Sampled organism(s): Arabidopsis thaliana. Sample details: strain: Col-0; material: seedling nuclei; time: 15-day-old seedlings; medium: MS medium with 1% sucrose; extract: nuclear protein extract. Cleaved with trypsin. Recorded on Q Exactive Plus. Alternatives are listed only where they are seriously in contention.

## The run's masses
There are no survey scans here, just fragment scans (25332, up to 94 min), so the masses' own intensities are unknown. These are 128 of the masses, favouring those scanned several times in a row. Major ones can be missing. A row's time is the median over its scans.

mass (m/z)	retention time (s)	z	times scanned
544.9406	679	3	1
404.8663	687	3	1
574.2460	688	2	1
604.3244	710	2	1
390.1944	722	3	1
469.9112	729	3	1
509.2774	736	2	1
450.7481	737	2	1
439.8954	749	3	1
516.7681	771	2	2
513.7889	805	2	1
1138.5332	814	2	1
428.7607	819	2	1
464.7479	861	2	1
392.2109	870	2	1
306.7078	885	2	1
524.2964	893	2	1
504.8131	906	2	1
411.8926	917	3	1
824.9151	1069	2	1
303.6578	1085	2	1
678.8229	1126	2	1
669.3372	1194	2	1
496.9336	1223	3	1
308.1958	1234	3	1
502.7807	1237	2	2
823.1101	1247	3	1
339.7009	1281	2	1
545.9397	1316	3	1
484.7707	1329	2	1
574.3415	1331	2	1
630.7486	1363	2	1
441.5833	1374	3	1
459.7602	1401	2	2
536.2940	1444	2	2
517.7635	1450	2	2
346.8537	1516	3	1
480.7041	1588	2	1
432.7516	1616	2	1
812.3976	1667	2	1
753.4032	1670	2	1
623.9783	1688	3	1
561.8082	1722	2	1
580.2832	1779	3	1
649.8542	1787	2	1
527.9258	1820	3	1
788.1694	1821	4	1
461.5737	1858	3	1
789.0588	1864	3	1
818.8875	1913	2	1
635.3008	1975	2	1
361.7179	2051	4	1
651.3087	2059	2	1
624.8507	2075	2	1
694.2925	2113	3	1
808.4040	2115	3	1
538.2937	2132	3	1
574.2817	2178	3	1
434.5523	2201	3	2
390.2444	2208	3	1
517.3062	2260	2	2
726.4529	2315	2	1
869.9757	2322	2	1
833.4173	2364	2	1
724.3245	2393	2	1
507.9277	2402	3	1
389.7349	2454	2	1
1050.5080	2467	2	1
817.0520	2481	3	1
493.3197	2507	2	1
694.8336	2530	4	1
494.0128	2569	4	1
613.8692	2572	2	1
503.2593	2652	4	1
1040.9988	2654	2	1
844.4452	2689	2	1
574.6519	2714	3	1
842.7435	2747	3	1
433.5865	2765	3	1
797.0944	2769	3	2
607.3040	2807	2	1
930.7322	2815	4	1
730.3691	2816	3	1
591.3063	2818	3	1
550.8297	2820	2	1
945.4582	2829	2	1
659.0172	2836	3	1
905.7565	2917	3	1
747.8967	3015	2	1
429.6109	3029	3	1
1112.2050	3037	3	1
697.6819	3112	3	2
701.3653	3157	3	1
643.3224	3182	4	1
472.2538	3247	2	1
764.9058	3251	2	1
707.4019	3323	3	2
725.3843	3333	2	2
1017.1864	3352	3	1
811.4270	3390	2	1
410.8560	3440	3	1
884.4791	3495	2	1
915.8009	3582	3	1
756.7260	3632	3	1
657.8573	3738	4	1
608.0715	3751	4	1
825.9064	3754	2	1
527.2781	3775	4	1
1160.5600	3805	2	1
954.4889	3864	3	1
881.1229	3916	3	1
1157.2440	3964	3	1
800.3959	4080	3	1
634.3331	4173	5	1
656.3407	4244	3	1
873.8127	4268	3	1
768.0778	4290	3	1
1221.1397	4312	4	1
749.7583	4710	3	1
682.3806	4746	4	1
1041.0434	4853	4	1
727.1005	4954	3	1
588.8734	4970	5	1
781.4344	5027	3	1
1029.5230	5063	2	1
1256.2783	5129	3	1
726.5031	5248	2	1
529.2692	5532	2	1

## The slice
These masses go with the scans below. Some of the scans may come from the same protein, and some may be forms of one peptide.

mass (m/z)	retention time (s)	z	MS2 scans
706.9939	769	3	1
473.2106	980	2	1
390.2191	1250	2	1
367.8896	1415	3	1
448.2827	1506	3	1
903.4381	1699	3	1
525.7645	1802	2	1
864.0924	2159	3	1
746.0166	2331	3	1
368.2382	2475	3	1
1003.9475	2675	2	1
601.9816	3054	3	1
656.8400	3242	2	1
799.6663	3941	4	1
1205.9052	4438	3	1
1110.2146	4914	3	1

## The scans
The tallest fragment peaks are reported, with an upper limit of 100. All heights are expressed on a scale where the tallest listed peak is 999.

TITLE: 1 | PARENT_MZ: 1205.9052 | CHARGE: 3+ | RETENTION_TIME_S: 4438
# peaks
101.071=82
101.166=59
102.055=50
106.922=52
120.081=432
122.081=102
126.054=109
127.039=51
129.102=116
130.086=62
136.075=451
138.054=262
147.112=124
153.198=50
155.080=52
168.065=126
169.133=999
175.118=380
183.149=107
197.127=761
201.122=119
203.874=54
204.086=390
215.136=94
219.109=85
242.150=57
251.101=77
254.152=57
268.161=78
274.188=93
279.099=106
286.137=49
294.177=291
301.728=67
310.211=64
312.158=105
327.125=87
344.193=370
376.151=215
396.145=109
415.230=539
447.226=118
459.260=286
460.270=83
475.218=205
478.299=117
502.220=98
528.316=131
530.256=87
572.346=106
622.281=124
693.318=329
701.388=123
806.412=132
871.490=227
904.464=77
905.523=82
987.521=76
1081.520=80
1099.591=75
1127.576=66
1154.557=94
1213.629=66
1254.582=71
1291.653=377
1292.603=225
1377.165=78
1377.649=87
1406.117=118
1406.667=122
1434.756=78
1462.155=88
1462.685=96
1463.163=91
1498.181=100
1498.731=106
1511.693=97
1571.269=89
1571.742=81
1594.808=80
Suggested sequence: YDPVFALGFVTVYDQLM[+15.9949]EGYPSDQDRDAIFK
Probability correct: 0.90
Other candidates: n/a
From: Protein THYLAKOID FORMATION 1, chloroplastic (THF1, Q9SKT0)
Interpreted peaks: y1 147.112, y2 294.177, y4 478.299, y11 1291.653, y13 1511.693, y23++ 1377.165, y27++ 1571.269, b2 279.099, b3 376.151, b4 475.218, b5 622.281, b6 693.318, b7 806.412, y1-H2O 129.102, y1-NH3 130.086, a2 251.101, a4 447.226, internal ALG 242.150, internal DPV 312.158, internal PVFA 415.230, internal PVFAL 528.316, Imm-Q 101.071, Imm-E 102.055, Imm-F 120.081, Imm-Y 136.075

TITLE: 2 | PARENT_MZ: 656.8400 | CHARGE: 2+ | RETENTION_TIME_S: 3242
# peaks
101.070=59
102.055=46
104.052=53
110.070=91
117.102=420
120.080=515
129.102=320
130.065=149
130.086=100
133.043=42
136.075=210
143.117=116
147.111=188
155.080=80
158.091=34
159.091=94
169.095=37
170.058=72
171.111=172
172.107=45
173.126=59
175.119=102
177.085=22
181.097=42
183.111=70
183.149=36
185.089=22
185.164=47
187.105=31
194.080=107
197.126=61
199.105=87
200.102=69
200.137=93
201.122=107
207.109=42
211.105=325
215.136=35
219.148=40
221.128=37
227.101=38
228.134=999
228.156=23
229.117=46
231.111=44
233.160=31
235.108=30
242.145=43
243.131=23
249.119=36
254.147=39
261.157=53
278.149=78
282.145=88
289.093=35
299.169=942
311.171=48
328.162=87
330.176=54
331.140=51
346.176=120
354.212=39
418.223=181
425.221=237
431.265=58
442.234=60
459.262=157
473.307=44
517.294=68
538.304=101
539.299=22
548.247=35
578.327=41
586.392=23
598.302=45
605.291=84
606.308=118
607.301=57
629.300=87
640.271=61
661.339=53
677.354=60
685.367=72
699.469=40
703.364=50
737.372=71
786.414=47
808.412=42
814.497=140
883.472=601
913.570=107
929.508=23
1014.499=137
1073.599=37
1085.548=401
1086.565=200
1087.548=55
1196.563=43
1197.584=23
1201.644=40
Suggested sequence: VQAMPTFIFMK
Probability correct: 0.99
Other candidates: n/a
From: Thioredoxin H3 (TRX3, Q42403)
Interpreted peaks: y1 147.111, y2 278.149, y3 425.221, y4 538.304, y5 685.367, y6 786.414, y7 883.472, y7++ 442.234, y8 1014.499, y9 1085.548, y10++ 607.301, b2 228.134, b3 299.169, y1-H2O 129.102, y1-NH3 130.086, y10-NH3 1196.563, y10-H2O++ 598.302, b2-NH3 211.105, b3-NH3 282.145, a2 200.137, internal PT-CO 171.111, internal QA-CO 172.107, internal PT-H2O 181.097, internal PT 199.105, internal QA 200.102, internal TF-CO 221.128, internal TF-H2O 231.111, internal FI-CO 233.160, internal TF 249.119, internal FI 261.157, internal PTF-H2O 328.162, internal QAM 331.140, internal PTF 346.176, Imm-Q 101.070, Imm-M 104.052, Imm-F 120.080

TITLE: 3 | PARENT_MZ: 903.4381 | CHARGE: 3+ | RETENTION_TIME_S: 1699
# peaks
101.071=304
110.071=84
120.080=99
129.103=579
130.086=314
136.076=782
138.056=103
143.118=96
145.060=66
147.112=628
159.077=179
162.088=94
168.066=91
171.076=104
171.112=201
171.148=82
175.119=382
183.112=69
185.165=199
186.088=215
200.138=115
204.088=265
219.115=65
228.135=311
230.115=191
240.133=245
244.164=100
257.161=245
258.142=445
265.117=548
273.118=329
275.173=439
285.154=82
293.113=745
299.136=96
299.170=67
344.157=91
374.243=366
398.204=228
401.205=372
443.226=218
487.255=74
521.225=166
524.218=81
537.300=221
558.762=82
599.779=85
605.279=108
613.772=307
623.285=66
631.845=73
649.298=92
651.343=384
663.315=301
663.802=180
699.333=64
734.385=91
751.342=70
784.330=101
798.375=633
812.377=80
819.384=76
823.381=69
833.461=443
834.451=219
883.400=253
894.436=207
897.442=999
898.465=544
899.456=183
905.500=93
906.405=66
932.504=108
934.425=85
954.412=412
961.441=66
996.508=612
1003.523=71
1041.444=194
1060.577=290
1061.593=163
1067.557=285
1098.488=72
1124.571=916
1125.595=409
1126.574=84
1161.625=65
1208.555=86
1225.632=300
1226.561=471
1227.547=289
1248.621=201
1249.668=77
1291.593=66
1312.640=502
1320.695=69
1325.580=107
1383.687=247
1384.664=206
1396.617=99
Suggested sequence: YETDKM[+15.9949]VASGQVASTGAVVM[+15.9949]NYVQK
Probability correct: 0.99
Other candidates: n/a
From: Mitochondrial import receptor subunit TOM40-1 (TOM40-1, Q9LHE5)
Interpreted peaks: y1 147.112, y2 275.173, y3 374.243, y4 537.300, y5 651.343, y6 798.375, y7 897.442, y8 996.508, y9 1067.557, y10 1124.571, y11 1225.632, y12 1312.640, y13 1383.687, b2 293.113, b6 784.330, b7 883.400, b8 954.412, b9 1041.444, b9++ 521.225, b10 1098.488, b11++ 613.772, b12 1325.580, b12++ 663.315, b13 1396.617, y1-H2O 129.103, y1-NH3 130.086, y2-H2O 257.161, y2-NH3 258.142, y6-CH4SO 734.385, y10-CH4SO 1060.577, y11-CH4SO 1161.625, b7-CH4SO 819.384, b16-H2O++ 812.377, b23-H2O++ 1208.555, a2 265.117, internal VA-CO 143.118, internal SG 145.060, internal AS 159.077, internal VA 171.112, internal GQ 186.088, internal QV-CO 200.138, internal QV 228.135, internal SGQ 273.118, internal GQV 285.154, internal QVA 299.170, internal ASGQ 344.157, internal VM[+15.9949]NY 524.218, Imm-Q 101.071, Imm-Y 136.076

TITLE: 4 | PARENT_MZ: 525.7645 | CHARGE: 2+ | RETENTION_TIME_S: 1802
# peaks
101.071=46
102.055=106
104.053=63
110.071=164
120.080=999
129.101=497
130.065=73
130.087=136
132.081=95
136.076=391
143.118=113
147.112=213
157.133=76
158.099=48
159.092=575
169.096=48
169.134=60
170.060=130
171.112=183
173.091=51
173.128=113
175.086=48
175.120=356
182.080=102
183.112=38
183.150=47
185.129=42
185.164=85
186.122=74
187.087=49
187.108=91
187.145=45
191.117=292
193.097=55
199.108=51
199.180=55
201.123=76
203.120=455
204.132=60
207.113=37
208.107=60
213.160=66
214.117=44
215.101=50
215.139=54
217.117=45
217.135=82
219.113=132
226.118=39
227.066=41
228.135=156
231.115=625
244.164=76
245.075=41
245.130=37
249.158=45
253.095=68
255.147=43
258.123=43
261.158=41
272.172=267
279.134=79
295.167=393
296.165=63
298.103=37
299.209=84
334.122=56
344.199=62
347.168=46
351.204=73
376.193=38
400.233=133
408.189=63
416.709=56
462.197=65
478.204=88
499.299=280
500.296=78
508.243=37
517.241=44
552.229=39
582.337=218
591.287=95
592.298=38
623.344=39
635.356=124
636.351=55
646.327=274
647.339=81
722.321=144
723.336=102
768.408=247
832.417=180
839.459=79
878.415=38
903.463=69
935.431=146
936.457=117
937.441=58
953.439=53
Suggested sequence: FAWM[+15.9949]VQPR
Probability correct: 0.99
Other candidates: n/a
From: Mitochondrial pyruvate carrier 1 (MPC1, Q949R9)
Interpreted peaks: y1 175.120, y2 272.172, y3 400.233, y4 499.299, y5 646.327, y6 832.417, y6++ 416.709, y7 903.463, b2 219.113, b4 552.229, y2-NH3 255.147, y5-CH4SO 582.337, y7-CH4SO 839.459, a2 191.117, Imm-Q 101.071, Imm-M 104.053, Imm-F 120.080, Imm-W 159.092

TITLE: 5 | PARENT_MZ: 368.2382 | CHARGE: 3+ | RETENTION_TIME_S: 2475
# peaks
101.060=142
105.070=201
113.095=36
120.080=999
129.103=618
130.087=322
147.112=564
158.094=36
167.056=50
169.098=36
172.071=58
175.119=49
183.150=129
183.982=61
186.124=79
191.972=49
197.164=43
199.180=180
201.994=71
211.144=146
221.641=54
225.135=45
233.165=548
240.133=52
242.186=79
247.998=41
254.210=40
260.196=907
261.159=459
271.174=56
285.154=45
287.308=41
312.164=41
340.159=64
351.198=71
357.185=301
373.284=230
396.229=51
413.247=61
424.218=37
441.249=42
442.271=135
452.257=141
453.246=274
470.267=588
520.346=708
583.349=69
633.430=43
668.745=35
Suggested sequence: GKGNLLFILK
Probability correct: 0.99
Other candidates: n/a
From: a variant or close relative of Probable plastid-lipid-associated protein 4, chloroplastic (PAP4, Q9LU85)
Interpreted peaks: y1 147.112, y2 260.196, y3 373.284, y4 520.346, y5 633.430, b2 186.124, b4 357.185, b5 470.267, b6 583.349, y1-H2O 129.103, y1-NH3 130.087, y2-H2O 242.186, b2-NH3 169.098, b3-H2O 225.135, b4-NH3 340.159, b5-H2O 452.257, b5-NH3 453.246, b8-H2O++ 413.247, a5 442.271, internal GN 172.071, internal LF-CO 233.165, internal LF 261.159, internal GNL 285.154, Imm-F 120.080

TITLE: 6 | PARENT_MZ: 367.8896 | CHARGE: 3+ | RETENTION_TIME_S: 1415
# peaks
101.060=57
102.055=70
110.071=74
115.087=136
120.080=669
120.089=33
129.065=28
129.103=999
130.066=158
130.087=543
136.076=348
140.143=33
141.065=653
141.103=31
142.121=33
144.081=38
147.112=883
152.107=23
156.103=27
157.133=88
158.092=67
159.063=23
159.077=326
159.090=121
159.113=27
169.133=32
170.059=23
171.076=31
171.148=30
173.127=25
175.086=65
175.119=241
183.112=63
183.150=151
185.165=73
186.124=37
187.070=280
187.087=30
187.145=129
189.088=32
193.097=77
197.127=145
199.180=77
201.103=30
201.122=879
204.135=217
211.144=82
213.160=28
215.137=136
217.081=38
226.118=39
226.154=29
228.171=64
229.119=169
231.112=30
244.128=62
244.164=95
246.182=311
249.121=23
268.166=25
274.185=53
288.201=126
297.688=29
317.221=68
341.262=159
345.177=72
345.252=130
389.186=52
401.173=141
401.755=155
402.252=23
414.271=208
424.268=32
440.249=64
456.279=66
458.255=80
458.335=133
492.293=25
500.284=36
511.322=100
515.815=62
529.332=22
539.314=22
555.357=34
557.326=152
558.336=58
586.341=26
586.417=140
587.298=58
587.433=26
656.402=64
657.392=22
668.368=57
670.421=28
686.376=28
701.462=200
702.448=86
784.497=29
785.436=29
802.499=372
Suggested sequence: ADLTDKLVVK
Probability correct: 0.99
Other candidates: n/a
From: Mitochondrial import receptor subunit TOM40-1 (TOM40-1, Q9LHE5)
Interpreted peaks: y1 147.112, y2 246.182, y3 345.252, y3++ 173.127, y4 458.335, y5 586.417, y6 701.462, y7 802.499, y7++ 401.755, y9++ 515.815, b2 187.070, y1-H2O 129.103, y1-NH3 130.087, y2-H2O 228.171, y7-H2O 784.497, a2 159.077, internal TDK 345.177, internal DKLV 456.279

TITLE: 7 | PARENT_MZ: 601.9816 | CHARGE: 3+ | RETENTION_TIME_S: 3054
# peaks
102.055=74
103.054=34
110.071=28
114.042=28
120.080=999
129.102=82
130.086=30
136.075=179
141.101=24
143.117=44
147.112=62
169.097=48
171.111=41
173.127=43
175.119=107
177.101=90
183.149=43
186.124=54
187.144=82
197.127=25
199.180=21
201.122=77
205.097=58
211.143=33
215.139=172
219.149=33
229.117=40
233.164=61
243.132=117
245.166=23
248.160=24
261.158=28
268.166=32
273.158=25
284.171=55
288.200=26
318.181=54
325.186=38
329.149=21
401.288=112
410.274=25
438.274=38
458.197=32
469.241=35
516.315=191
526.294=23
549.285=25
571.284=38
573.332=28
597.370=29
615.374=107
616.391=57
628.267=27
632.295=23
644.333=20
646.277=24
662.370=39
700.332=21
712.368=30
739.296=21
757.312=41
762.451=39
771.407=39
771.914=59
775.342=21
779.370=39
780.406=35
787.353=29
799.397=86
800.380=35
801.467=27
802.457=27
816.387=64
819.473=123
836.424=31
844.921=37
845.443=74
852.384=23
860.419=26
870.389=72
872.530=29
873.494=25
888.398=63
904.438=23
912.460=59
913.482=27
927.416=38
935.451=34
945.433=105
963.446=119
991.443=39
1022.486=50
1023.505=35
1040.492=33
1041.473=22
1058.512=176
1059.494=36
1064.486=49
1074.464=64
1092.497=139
Suggested sequence: LSM[+15.9949]GLNFLLSAELDHK
Probability correct: 0.90
Other candidates: n/a
From: Mitochondrial import receptor subunit TOM40-1 (TOM40-1, Q9LHE5)
Interpreted peaks: y1 147.112, y2 284.171, y6 712.368, y7 799.397, y8 912.460, b2 201.122, b6 632.295, b7 779.370, y1-H2O 129.102, y1-NH3 130.086, a2 173.127, Imm-E 102.055, Imm-H 110.071, Imm-F 120.080

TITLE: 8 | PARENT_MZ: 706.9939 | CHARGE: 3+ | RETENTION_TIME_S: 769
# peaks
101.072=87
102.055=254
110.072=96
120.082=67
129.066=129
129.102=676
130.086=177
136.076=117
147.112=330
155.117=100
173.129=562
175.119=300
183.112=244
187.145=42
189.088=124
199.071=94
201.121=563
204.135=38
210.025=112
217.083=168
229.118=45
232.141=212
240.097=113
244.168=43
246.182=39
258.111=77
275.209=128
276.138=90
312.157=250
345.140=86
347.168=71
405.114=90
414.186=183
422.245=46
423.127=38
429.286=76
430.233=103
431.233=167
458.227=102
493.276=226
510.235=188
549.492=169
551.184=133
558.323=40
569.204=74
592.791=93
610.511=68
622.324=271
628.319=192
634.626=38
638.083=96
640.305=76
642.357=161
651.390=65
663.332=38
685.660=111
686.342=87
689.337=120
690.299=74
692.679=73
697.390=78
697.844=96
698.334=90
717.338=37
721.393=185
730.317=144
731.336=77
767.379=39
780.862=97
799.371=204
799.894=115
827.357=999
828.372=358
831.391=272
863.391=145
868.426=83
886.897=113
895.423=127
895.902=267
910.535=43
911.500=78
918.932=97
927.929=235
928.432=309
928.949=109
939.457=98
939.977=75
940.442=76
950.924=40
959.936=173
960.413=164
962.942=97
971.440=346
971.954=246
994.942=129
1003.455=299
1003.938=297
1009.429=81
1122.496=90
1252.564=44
Suggested sequence: LSEQTERYDEM[+15.9949]VEAM[+15.9949]KK
Probability correct: 0.99
Other candidates: n/a
From: 14-3-3-like protein GF14 epsilon (GRF10, P48347)
Interpreted peaks: y1 147.112, y2 275.209, y3 422.245, y4 493.276, y5 622.324, y6 721.393, y7 868.426, y12++ 780.862, y13++ 831.391, y14++ 895.423, y15++ 959.936, y16++ 1003.455, b2 201.121, b4 458.227, b9 1122.496, y1-H2O 129.102, y1-NH3 130.086, y4-CH4SO 429.286, y5-CH4SO 558.323, y14-NH3++ 886.897, y15-CH4SO++ 927.929, y15-H2O++ 950.924, y16-NH3++ 994.942, b2-H2O 183.112, b3-H2O 312.157, a2 173.129, a4 430.233, prec-CH4SO+++ 685.660, internal SEQ 345.140, Imm-Q 101.072, Imm-E 102.055, Imm-Y 136.076, y15-CH4SO++ isotope 928.432

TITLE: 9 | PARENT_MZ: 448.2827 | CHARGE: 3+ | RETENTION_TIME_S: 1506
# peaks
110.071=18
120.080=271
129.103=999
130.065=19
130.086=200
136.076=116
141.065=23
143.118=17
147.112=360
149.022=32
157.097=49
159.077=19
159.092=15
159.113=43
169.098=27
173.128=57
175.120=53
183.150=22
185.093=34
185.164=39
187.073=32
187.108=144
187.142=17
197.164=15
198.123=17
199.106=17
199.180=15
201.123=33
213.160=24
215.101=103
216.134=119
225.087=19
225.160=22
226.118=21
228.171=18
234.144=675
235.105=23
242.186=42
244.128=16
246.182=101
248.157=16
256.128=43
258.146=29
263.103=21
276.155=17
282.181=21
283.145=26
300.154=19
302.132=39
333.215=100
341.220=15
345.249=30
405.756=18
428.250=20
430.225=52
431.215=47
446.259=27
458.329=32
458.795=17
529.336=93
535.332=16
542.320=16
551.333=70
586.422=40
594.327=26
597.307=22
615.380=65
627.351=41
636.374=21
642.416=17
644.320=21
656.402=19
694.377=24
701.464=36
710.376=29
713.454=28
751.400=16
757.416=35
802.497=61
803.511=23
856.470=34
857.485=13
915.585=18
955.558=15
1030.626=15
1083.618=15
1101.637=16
Compared with scan 6, the neutral mass is about 241.18 Da heavier. Recurring here: that scan's y1, y2, y3, y3++, y4, y5, y6 and y7. Shifted by that mass: that scan's b2 to 428.250 (b4 here).
Suggested sequence: LKADLTDKLVVK
Probability correct: 0.99
Other candidates: n/a
From: Mitochondrial import receptor subunit TOM40-1 (TOM40-1, Q9LHE5)
Interpreted peaks: y1 147.112, y2 246.182, y3 345.249, y3++ 173.128, y4 458.329, y5 586.422, y6 701.464, y7 802.497, y8 915.585, y9 1030.626, y10 1101.637, y10++ 551.333, y11++ 615.380, b2 242.186, b4 428.250, b7 757.416, y1-H2O 129.103, y1-NH3 130.086, y2-H2O 228.171, y10-H2O++ 542.320, b2-NH3 225.160, internal ADL 300.154

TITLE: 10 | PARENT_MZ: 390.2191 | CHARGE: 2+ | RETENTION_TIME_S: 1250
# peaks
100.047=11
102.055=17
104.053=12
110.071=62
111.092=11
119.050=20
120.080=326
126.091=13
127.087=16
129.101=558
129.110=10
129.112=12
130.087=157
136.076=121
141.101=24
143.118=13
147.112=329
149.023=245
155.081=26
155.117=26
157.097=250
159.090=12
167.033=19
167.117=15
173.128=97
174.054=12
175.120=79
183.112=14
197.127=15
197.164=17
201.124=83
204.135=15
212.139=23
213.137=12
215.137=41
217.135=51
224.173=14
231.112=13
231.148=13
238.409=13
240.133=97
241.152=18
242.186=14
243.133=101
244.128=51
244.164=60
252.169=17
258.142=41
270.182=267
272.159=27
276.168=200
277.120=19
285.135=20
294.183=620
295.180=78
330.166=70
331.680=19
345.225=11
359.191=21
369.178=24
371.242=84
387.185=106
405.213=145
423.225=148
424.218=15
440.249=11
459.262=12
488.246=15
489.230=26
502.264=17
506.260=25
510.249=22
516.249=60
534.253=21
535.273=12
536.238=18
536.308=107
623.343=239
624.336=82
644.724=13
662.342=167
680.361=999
Suggested sequence: VGSLEFK
Probability correct: 0.99
Other candidates: n/a
From: Probable plastid-lipid-associated protein 8, chloroplastic (PAP8, Q941D3)
Interpreted peaks: y1 147.112, y2 294.183, y3 423.225, y4 536.308, y5 623.343, y6 680.361, b2 157.097, b3 244.128, y1-NH3 130.087, y2-H2O 276.168, y3-H2O 405.213, y6-H2O 662.342, y6-H2O++ 331.680, a2 129.101, internal SL-CO 173.128, internal SL-H2O 183.112, internal SL 201.124, internal LE-CO 215.137, internal LE 243.133, internal EF 277.120, internal SLE 330.166, internal GSLE 387.185, Imm-E 102.055, Imm-F 120.080

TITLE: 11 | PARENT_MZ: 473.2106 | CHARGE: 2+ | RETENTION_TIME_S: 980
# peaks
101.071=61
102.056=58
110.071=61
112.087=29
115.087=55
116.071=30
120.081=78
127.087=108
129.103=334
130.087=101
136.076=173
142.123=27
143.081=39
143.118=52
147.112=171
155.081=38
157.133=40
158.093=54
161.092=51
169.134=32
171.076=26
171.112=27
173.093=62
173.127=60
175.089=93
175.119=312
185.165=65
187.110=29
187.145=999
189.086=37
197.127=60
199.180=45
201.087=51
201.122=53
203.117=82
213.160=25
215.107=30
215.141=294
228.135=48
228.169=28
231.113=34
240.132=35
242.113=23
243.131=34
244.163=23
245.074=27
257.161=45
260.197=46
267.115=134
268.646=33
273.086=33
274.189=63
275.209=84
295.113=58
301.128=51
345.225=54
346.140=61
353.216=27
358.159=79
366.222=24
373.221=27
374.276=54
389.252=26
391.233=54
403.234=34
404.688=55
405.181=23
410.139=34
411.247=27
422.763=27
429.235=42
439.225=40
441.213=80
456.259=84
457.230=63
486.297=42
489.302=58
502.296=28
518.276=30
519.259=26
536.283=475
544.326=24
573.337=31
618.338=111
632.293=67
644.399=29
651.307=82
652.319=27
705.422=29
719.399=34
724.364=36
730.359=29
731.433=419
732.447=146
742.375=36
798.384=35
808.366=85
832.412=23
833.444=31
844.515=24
Suggested sequence: M[+15.9949]FDPTYR
Probability correct: 0.99
Other candidates: n/a
From: Probable plastid-lipid-associated protein 4, chloroplastic (PAP4, Q9LU85) (or a close relative)
Interpreted peaks: y1 175.119, y3 439.225, y4 536.283, y4++ 268.646, y5 651.307, y6 798.384, b2 295.113, b3 410.139, y1-NH3 158.093, y4-H2O 518.276, y4-NH3 519.259, b2-CH4SO 231.113, b3-CH4SO 346.140, a2 267.115, prec-CH4SO++ 441.213, Imm-R-NH3 112.087, Imm-F 120.081, Imm-Y 136.076
Probably co-isolated: TLLEDVKK/2 at m/z 473.28, with y1 147.112, b2 215.141, y2 275.209, y3 374.276, y4 489.302, y6 731.433, y7 844.515

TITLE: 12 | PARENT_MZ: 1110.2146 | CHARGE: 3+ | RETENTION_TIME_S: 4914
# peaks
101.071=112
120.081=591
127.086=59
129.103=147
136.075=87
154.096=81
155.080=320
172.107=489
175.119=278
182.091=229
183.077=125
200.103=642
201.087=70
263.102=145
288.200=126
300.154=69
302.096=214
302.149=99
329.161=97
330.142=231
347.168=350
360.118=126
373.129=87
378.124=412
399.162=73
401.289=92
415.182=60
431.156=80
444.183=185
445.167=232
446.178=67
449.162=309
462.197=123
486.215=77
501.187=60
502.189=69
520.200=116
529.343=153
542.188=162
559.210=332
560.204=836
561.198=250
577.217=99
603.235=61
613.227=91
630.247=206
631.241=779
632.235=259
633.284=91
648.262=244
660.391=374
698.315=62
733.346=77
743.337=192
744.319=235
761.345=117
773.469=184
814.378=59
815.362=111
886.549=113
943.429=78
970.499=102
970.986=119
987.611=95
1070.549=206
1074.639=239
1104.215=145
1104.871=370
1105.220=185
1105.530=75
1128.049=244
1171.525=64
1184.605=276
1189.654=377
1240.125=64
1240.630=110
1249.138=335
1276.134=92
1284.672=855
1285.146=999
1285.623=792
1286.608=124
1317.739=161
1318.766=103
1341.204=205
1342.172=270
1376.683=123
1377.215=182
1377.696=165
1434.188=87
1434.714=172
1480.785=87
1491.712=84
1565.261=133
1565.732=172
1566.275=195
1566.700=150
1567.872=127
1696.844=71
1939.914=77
Suggested sequence: QAFDDAIAELDSLNEESYKDSTLIMQLLR
Probability correct: 0.99
Other candidates: n/a
From: 14-3-3-like protein GF14 epsilon (GRF10, P48347)
Interpreted peaks: y1 175.119, y2 288.200, y3 401.289, y4 529.343, y5 660.391, y6 773.469, y7 886.549, y8 987.611, y9 1074.639, y10 1189.654, y11 1317.739, y13 1567.872, y16++ 970.499, y18++ 1070.549, y19++ 1128.049, y20++ 1184.605, y21++ 1249.138, y22++ 1284.672, y23++ 1341.204, y24++ 1376.683, y26++ 1491.712, y27++ 1565.261, b2 200.103, b3 347.168, b4 462.197, b5 577.217, b6 648.262, b7 761.345, b21++ 1171.525, y21-H2O++ 1240.125, y21-NH3++ 1240.630, y22-NH3++ 1276.134, b2-H2O 182.091, b2-NH3 183.077, b3-H2O 329.161, b3-NH3 330.142, b4-H2O 444.183, b4-NH3 445.167, b5-H2O 559.210, b5-NH3 560.204, b6-H2O 630.247, b6-NH3 631.241, b7-H2O 743.337, b7-NH3 744.319, b8-H2O 814.378, b8-NH3 815.362, b9-H2O 943.429, a1 101.071, a2 172.107, a7 733.346, prec-H2O+++ 1104.215, internal AE 201.087, internal FD 263.102, internal DAI 300.154, internal DDA 302.096, internal DDAI 415.182, internal LNEE 486.215, Imm-F 120.081, Imm-Y 136.075

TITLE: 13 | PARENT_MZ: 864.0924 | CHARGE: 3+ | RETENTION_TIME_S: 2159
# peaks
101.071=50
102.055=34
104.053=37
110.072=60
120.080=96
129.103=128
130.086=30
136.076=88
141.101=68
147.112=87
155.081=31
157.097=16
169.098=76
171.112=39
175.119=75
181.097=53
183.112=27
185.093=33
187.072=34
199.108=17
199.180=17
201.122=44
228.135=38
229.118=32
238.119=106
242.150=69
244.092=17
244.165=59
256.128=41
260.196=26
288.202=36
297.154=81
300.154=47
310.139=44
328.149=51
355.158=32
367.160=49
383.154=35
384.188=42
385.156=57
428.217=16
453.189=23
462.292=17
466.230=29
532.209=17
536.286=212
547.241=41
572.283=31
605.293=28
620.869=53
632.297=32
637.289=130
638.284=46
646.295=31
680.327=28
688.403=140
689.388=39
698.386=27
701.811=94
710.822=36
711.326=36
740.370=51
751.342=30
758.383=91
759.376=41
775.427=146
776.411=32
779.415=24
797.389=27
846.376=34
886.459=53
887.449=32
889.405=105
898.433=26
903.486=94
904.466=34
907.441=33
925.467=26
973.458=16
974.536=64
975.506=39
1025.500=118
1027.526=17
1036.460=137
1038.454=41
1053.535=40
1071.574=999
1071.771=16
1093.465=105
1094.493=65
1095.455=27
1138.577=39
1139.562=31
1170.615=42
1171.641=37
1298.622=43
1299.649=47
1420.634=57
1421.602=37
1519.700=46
Suggested sequence: FSLSHSVMM[+15.9949]GPTEVPAQSPETTIK
Probability correct: 0.55
Other candidates: FSLSHSVM[+15.9949]MGPTEVPAQSPETTIK (0.40)
The site of the modification is ambiguous.
From: Mitochondrial import receptor subunit TOM40-1 (TOM40-1, Q9LHE5)
Interpreted peaks, taking the likeliest candidate: y1 147.112, y2 260.196, y4 462.292, y7 775.427, y8 903.486, y10 1071.574, y10++ 536.286, y11 1170.615, b5 572.283, b7 758.383, b9 1036.460, b10 1093.465, b10++ 547.241, b12++ 646.295, b13 1420.634, b13++ 710.822, b14 1519.700, y1-H2O 129.103, y1-NH3 130.086, y8-NH3 886.459, b7-H2O 740.370, b12-H2O++ 637.289, b13-H2O++ 701.811, b14-H2O++ 751.342, internal PA-CO 141.101, internal GP 155.081, internal SP-CO 157.097, internal PA 169.098, internal PT-CO 171.112, internal PT-H2O 181.097, internal SL-H2O 183.112, internal SP 185.093, internal PT 199.108, internal SL 201.122, internal EV 229.118, internal GPT-H2O 238.119, internal GPT 256.128, internal PAQ 297.154, internal PTE-H2O 310.139, internal PTE 328.149, internal PAQS 384.188, Imm-Q 101.071, Imm-E 102.055, Imm-M 104.053, Imm-H 110.072, Imm-F 120.080, b13++ isotope 711.326

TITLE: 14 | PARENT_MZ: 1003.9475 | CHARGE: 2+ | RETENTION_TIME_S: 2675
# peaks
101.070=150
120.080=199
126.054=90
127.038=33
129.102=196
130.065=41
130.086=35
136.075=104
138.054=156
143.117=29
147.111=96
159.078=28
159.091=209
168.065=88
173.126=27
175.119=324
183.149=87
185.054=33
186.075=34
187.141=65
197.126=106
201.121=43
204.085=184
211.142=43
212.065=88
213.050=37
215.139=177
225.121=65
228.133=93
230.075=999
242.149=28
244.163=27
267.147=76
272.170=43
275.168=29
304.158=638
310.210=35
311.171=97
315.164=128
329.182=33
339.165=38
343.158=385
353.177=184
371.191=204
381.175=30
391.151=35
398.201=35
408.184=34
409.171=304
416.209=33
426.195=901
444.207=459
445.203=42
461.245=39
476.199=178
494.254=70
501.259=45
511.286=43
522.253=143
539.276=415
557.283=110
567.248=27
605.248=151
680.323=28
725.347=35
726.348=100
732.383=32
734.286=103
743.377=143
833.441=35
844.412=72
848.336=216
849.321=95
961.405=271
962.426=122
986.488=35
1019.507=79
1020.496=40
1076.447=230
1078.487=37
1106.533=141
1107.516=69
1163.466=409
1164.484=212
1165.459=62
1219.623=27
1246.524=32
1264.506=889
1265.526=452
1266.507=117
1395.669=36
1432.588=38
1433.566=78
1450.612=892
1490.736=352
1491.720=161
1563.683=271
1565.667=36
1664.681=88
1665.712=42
Suggested sequence: DNLTLWTSDLNEEGDER
Probability correct: 0.99
Other candidates: n/a
From: 14-3-3-like protein GF14 epsilon (GRF10, P48347)
Interpreted peaks: y1 175.119, y2 304.158, y4 476.199, y5 605.248, y6 734.286, y7 848.336, y8 961.405, y9 1076.447, y10 1163.466, y11 1264.506, y12 1450.612, y13 1563.683, b2 230.075, b3 343.158, b4 444.207, b5 557.283, b6 743.377, b7 844.412, y11-H2O 1246.524, y12-H2O 1432.588, y12-NH3 1433.566, b2-H2O 212.065, b2-NH3 213.050, b4-H2O 426.195, b5-H2O 539.276, b6-H2O 725.347, b6-NH3 726.348, a3 315.164, a4 416.209, internal LT-CO 187.141, internal LT-H2O 197.126, internal LT 215.139, internal NL 228.133, Imm-W 159.091
Probably co-isolated: ELQFPSSLSGETSAITNAR/2 at m/z 1004.50, with b3 371.191, y4 461.245, y8 833.441, y10 1019.507, y11 1106.533, y12 1219.623, y15 1490.736

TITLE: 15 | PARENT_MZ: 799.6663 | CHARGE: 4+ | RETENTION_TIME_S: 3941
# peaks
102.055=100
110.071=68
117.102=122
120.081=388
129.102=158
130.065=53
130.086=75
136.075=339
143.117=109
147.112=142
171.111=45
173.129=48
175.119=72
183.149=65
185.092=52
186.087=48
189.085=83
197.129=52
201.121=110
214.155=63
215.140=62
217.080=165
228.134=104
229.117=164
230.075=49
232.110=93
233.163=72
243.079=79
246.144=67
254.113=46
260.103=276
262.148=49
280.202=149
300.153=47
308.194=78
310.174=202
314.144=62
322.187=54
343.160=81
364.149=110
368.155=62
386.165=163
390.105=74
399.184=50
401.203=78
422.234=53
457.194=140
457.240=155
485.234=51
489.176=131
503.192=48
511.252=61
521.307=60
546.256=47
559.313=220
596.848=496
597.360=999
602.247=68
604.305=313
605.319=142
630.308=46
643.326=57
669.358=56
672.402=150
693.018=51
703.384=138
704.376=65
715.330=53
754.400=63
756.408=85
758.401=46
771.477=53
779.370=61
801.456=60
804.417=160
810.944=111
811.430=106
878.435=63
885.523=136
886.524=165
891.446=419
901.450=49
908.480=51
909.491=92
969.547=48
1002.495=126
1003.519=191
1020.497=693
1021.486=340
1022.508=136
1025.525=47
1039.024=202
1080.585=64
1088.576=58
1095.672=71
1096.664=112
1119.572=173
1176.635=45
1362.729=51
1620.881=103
Suggested sequence: VC[+57.0215]NDILSVIDKHLIPSSNAVESTVFFYK
Probability correct: 0.99
Other candidates: n/a
From: 14-3-3-like protein GF14 epsilon (GRF10, P48347)
Interpreted peaks: y1 147.112, y2 310.174, y3 457.240, y4 604.305, y5 703.384, y6 804.417, y7 891.446, y8 1020.497, y9 1119.572, b2 260.103, b4 489.176, b8 901.450, b13++ 754.400, b14 1620.881, b14++ 810.944, b18++ 1003.519, b18+++ 669.358, b19++ 1039.024, b19+++ 693.018, b20++ 1088.576, y1-H2O 129.102, y1-NH3 130.086, y8-H2O 1002.495, y14-H2O++ 779.370, y18-NH3++ 1025.525, a2 232.110, internal AVE 300.153, internal NDI 343.160, internal PSSN 386.165, internal C[+57.0215]ND 390.105, internal C[+57.0215]NDI 503.192, Imm-E 102.055, Imm-H 110.071, Imm-F 120.081, Imm-Y 136.075

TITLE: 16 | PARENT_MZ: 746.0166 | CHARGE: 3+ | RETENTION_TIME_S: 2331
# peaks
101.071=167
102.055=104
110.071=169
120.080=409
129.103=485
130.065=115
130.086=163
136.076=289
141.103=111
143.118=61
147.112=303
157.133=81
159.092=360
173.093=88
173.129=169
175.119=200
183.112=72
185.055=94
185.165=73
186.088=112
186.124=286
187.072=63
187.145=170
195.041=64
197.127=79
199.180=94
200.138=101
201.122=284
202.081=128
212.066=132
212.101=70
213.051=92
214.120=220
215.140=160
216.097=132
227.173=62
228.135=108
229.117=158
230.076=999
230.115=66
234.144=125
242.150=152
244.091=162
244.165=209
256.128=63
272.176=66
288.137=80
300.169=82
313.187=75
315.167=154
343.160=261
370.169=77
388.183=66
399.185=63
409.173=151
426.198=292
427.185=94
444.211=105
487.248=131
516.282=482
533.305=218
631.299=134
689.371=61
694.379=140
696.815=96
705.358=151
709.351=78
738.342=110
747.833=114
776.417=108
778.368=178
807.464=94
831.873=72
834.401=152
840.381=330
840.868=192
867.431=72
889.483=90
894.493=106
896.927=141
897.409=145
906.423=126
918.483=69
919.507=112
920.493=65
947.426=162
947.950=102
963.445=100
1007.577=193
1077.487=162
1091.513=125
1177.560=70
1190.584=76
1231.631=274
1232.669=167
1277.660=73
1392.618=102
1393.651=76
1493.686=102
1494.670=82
Relative to scan 14, this peptide measures about 229.15 Da heavier. Shared peaks include scan 14's b2, b3 and b4. Shifted by that mass: that scan's y2 to 533.305 (y4 here), y4 to 705.358 (y6 here), y5 to 834.401 (y7 here), y6 to 963.445 (y8 here), y7 to 1077.487 (y9 here).
Suggested sequence: DNLTLWTSDLNEEGDERTK
Probability correct: 0.99
Other candidates: n/a
From: 14-3-3-like protein GF14 epsilon (GRF10, P48347)
Interpreted peaks: y1 147.112, y4 533.305, y6 705.358, y7 834.401, y8 963.445, y9 1077.487, y10 1190.584, y12 1392.618, y12++ 696.815, y13 1493.686, y14++ 840.381, y15++ 896.927, b2 230.076, b3 343.160, b4 444.211, y1-H2O 129.103, y1-NH3 130.086, y4-NH3 516.282, y5-NH3 631.299, y13-H2O++ 738.342, y14-NH3++ 831.873, b2-H2O 212.066, b2-NH3 213.051, b4-H2O 426.198, b4-NH3 427.185, a2 202.081, a3 315.167, Imm-E 102.055, Imm-W 159.092

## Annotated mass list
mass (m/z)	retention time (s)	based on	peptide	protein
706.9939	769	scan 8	LSEQTERYDEM[+15.9949]VEAM[+15.9949]KK	GRF10
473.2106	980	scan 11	M[+15.9949]FDPTYR	PAP4 (or a close relative)
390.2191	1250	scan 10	VGSLEFK	PAP8
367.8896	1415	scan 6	ADLTDKLVVK	TOM40-1
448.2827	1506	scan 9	LKADLTDKLVVK	TOM40-1
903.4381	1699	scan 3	YETDKM[+15.9949]VASGQVASTGAVVM[+15.9949]NYVQK	TOM40-1
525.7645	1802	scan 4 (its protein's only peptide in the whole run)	FAWM[+15.9949]VQPR	MPC1 (rests on one peptide)
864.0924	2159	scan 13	FSLSHSVMM[+15.9949]GPTEVPAQSPETTIK (site uncertain)	TOM40-1
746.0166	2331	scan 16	DNLTLWTSDLNEEGDERTK	GRF10
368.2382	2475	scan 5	GKGNLLFILK	a variant or close relative of PAP4
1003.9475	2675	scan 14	DNLTLWTSDLNEEGDER	GRF10
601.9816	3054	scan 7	LSM[+15.9949]GLNFLLSAELDHK	TOM40-1
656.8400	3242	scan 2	VQAMPTFIFMK	TRX3
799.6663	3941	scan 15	VC[+57.0215]NDILSVIDKHLIPSSNAVESTVFFYK	GRF10
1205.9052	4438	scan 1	YDPVFALGFVTVYDQLM[+15.9949]EGYPSDQDRDAIFK	THF1
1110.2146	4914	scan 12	QAFDDAIAELDSLNEESYKDSTLIMQLLR	GRF10

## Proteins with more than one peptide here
- Scans 3, 6, 7, 9 and 13: 5 peptides of Mitochondrial import receptor subunit TOM40-1 (TOM40-1, Q9LHE5). These scans cover residues 65-88, 121-132, 204-228 and 281-296 of its 309 residues.
- Scans 5 and 11: 2 peptides of Probable plastid-lipid-associated protein 4, chloroplastic (PAP4, Q9LU85) or of its close relatives.
- Scans 8, 12, 14, 15 and 16: 5 peptides of 14-3-3-like protein GF14 epsilon (GRF10, P48347). These scans cover residues 14-30, 97-124 and 198-245 of its 254 residues.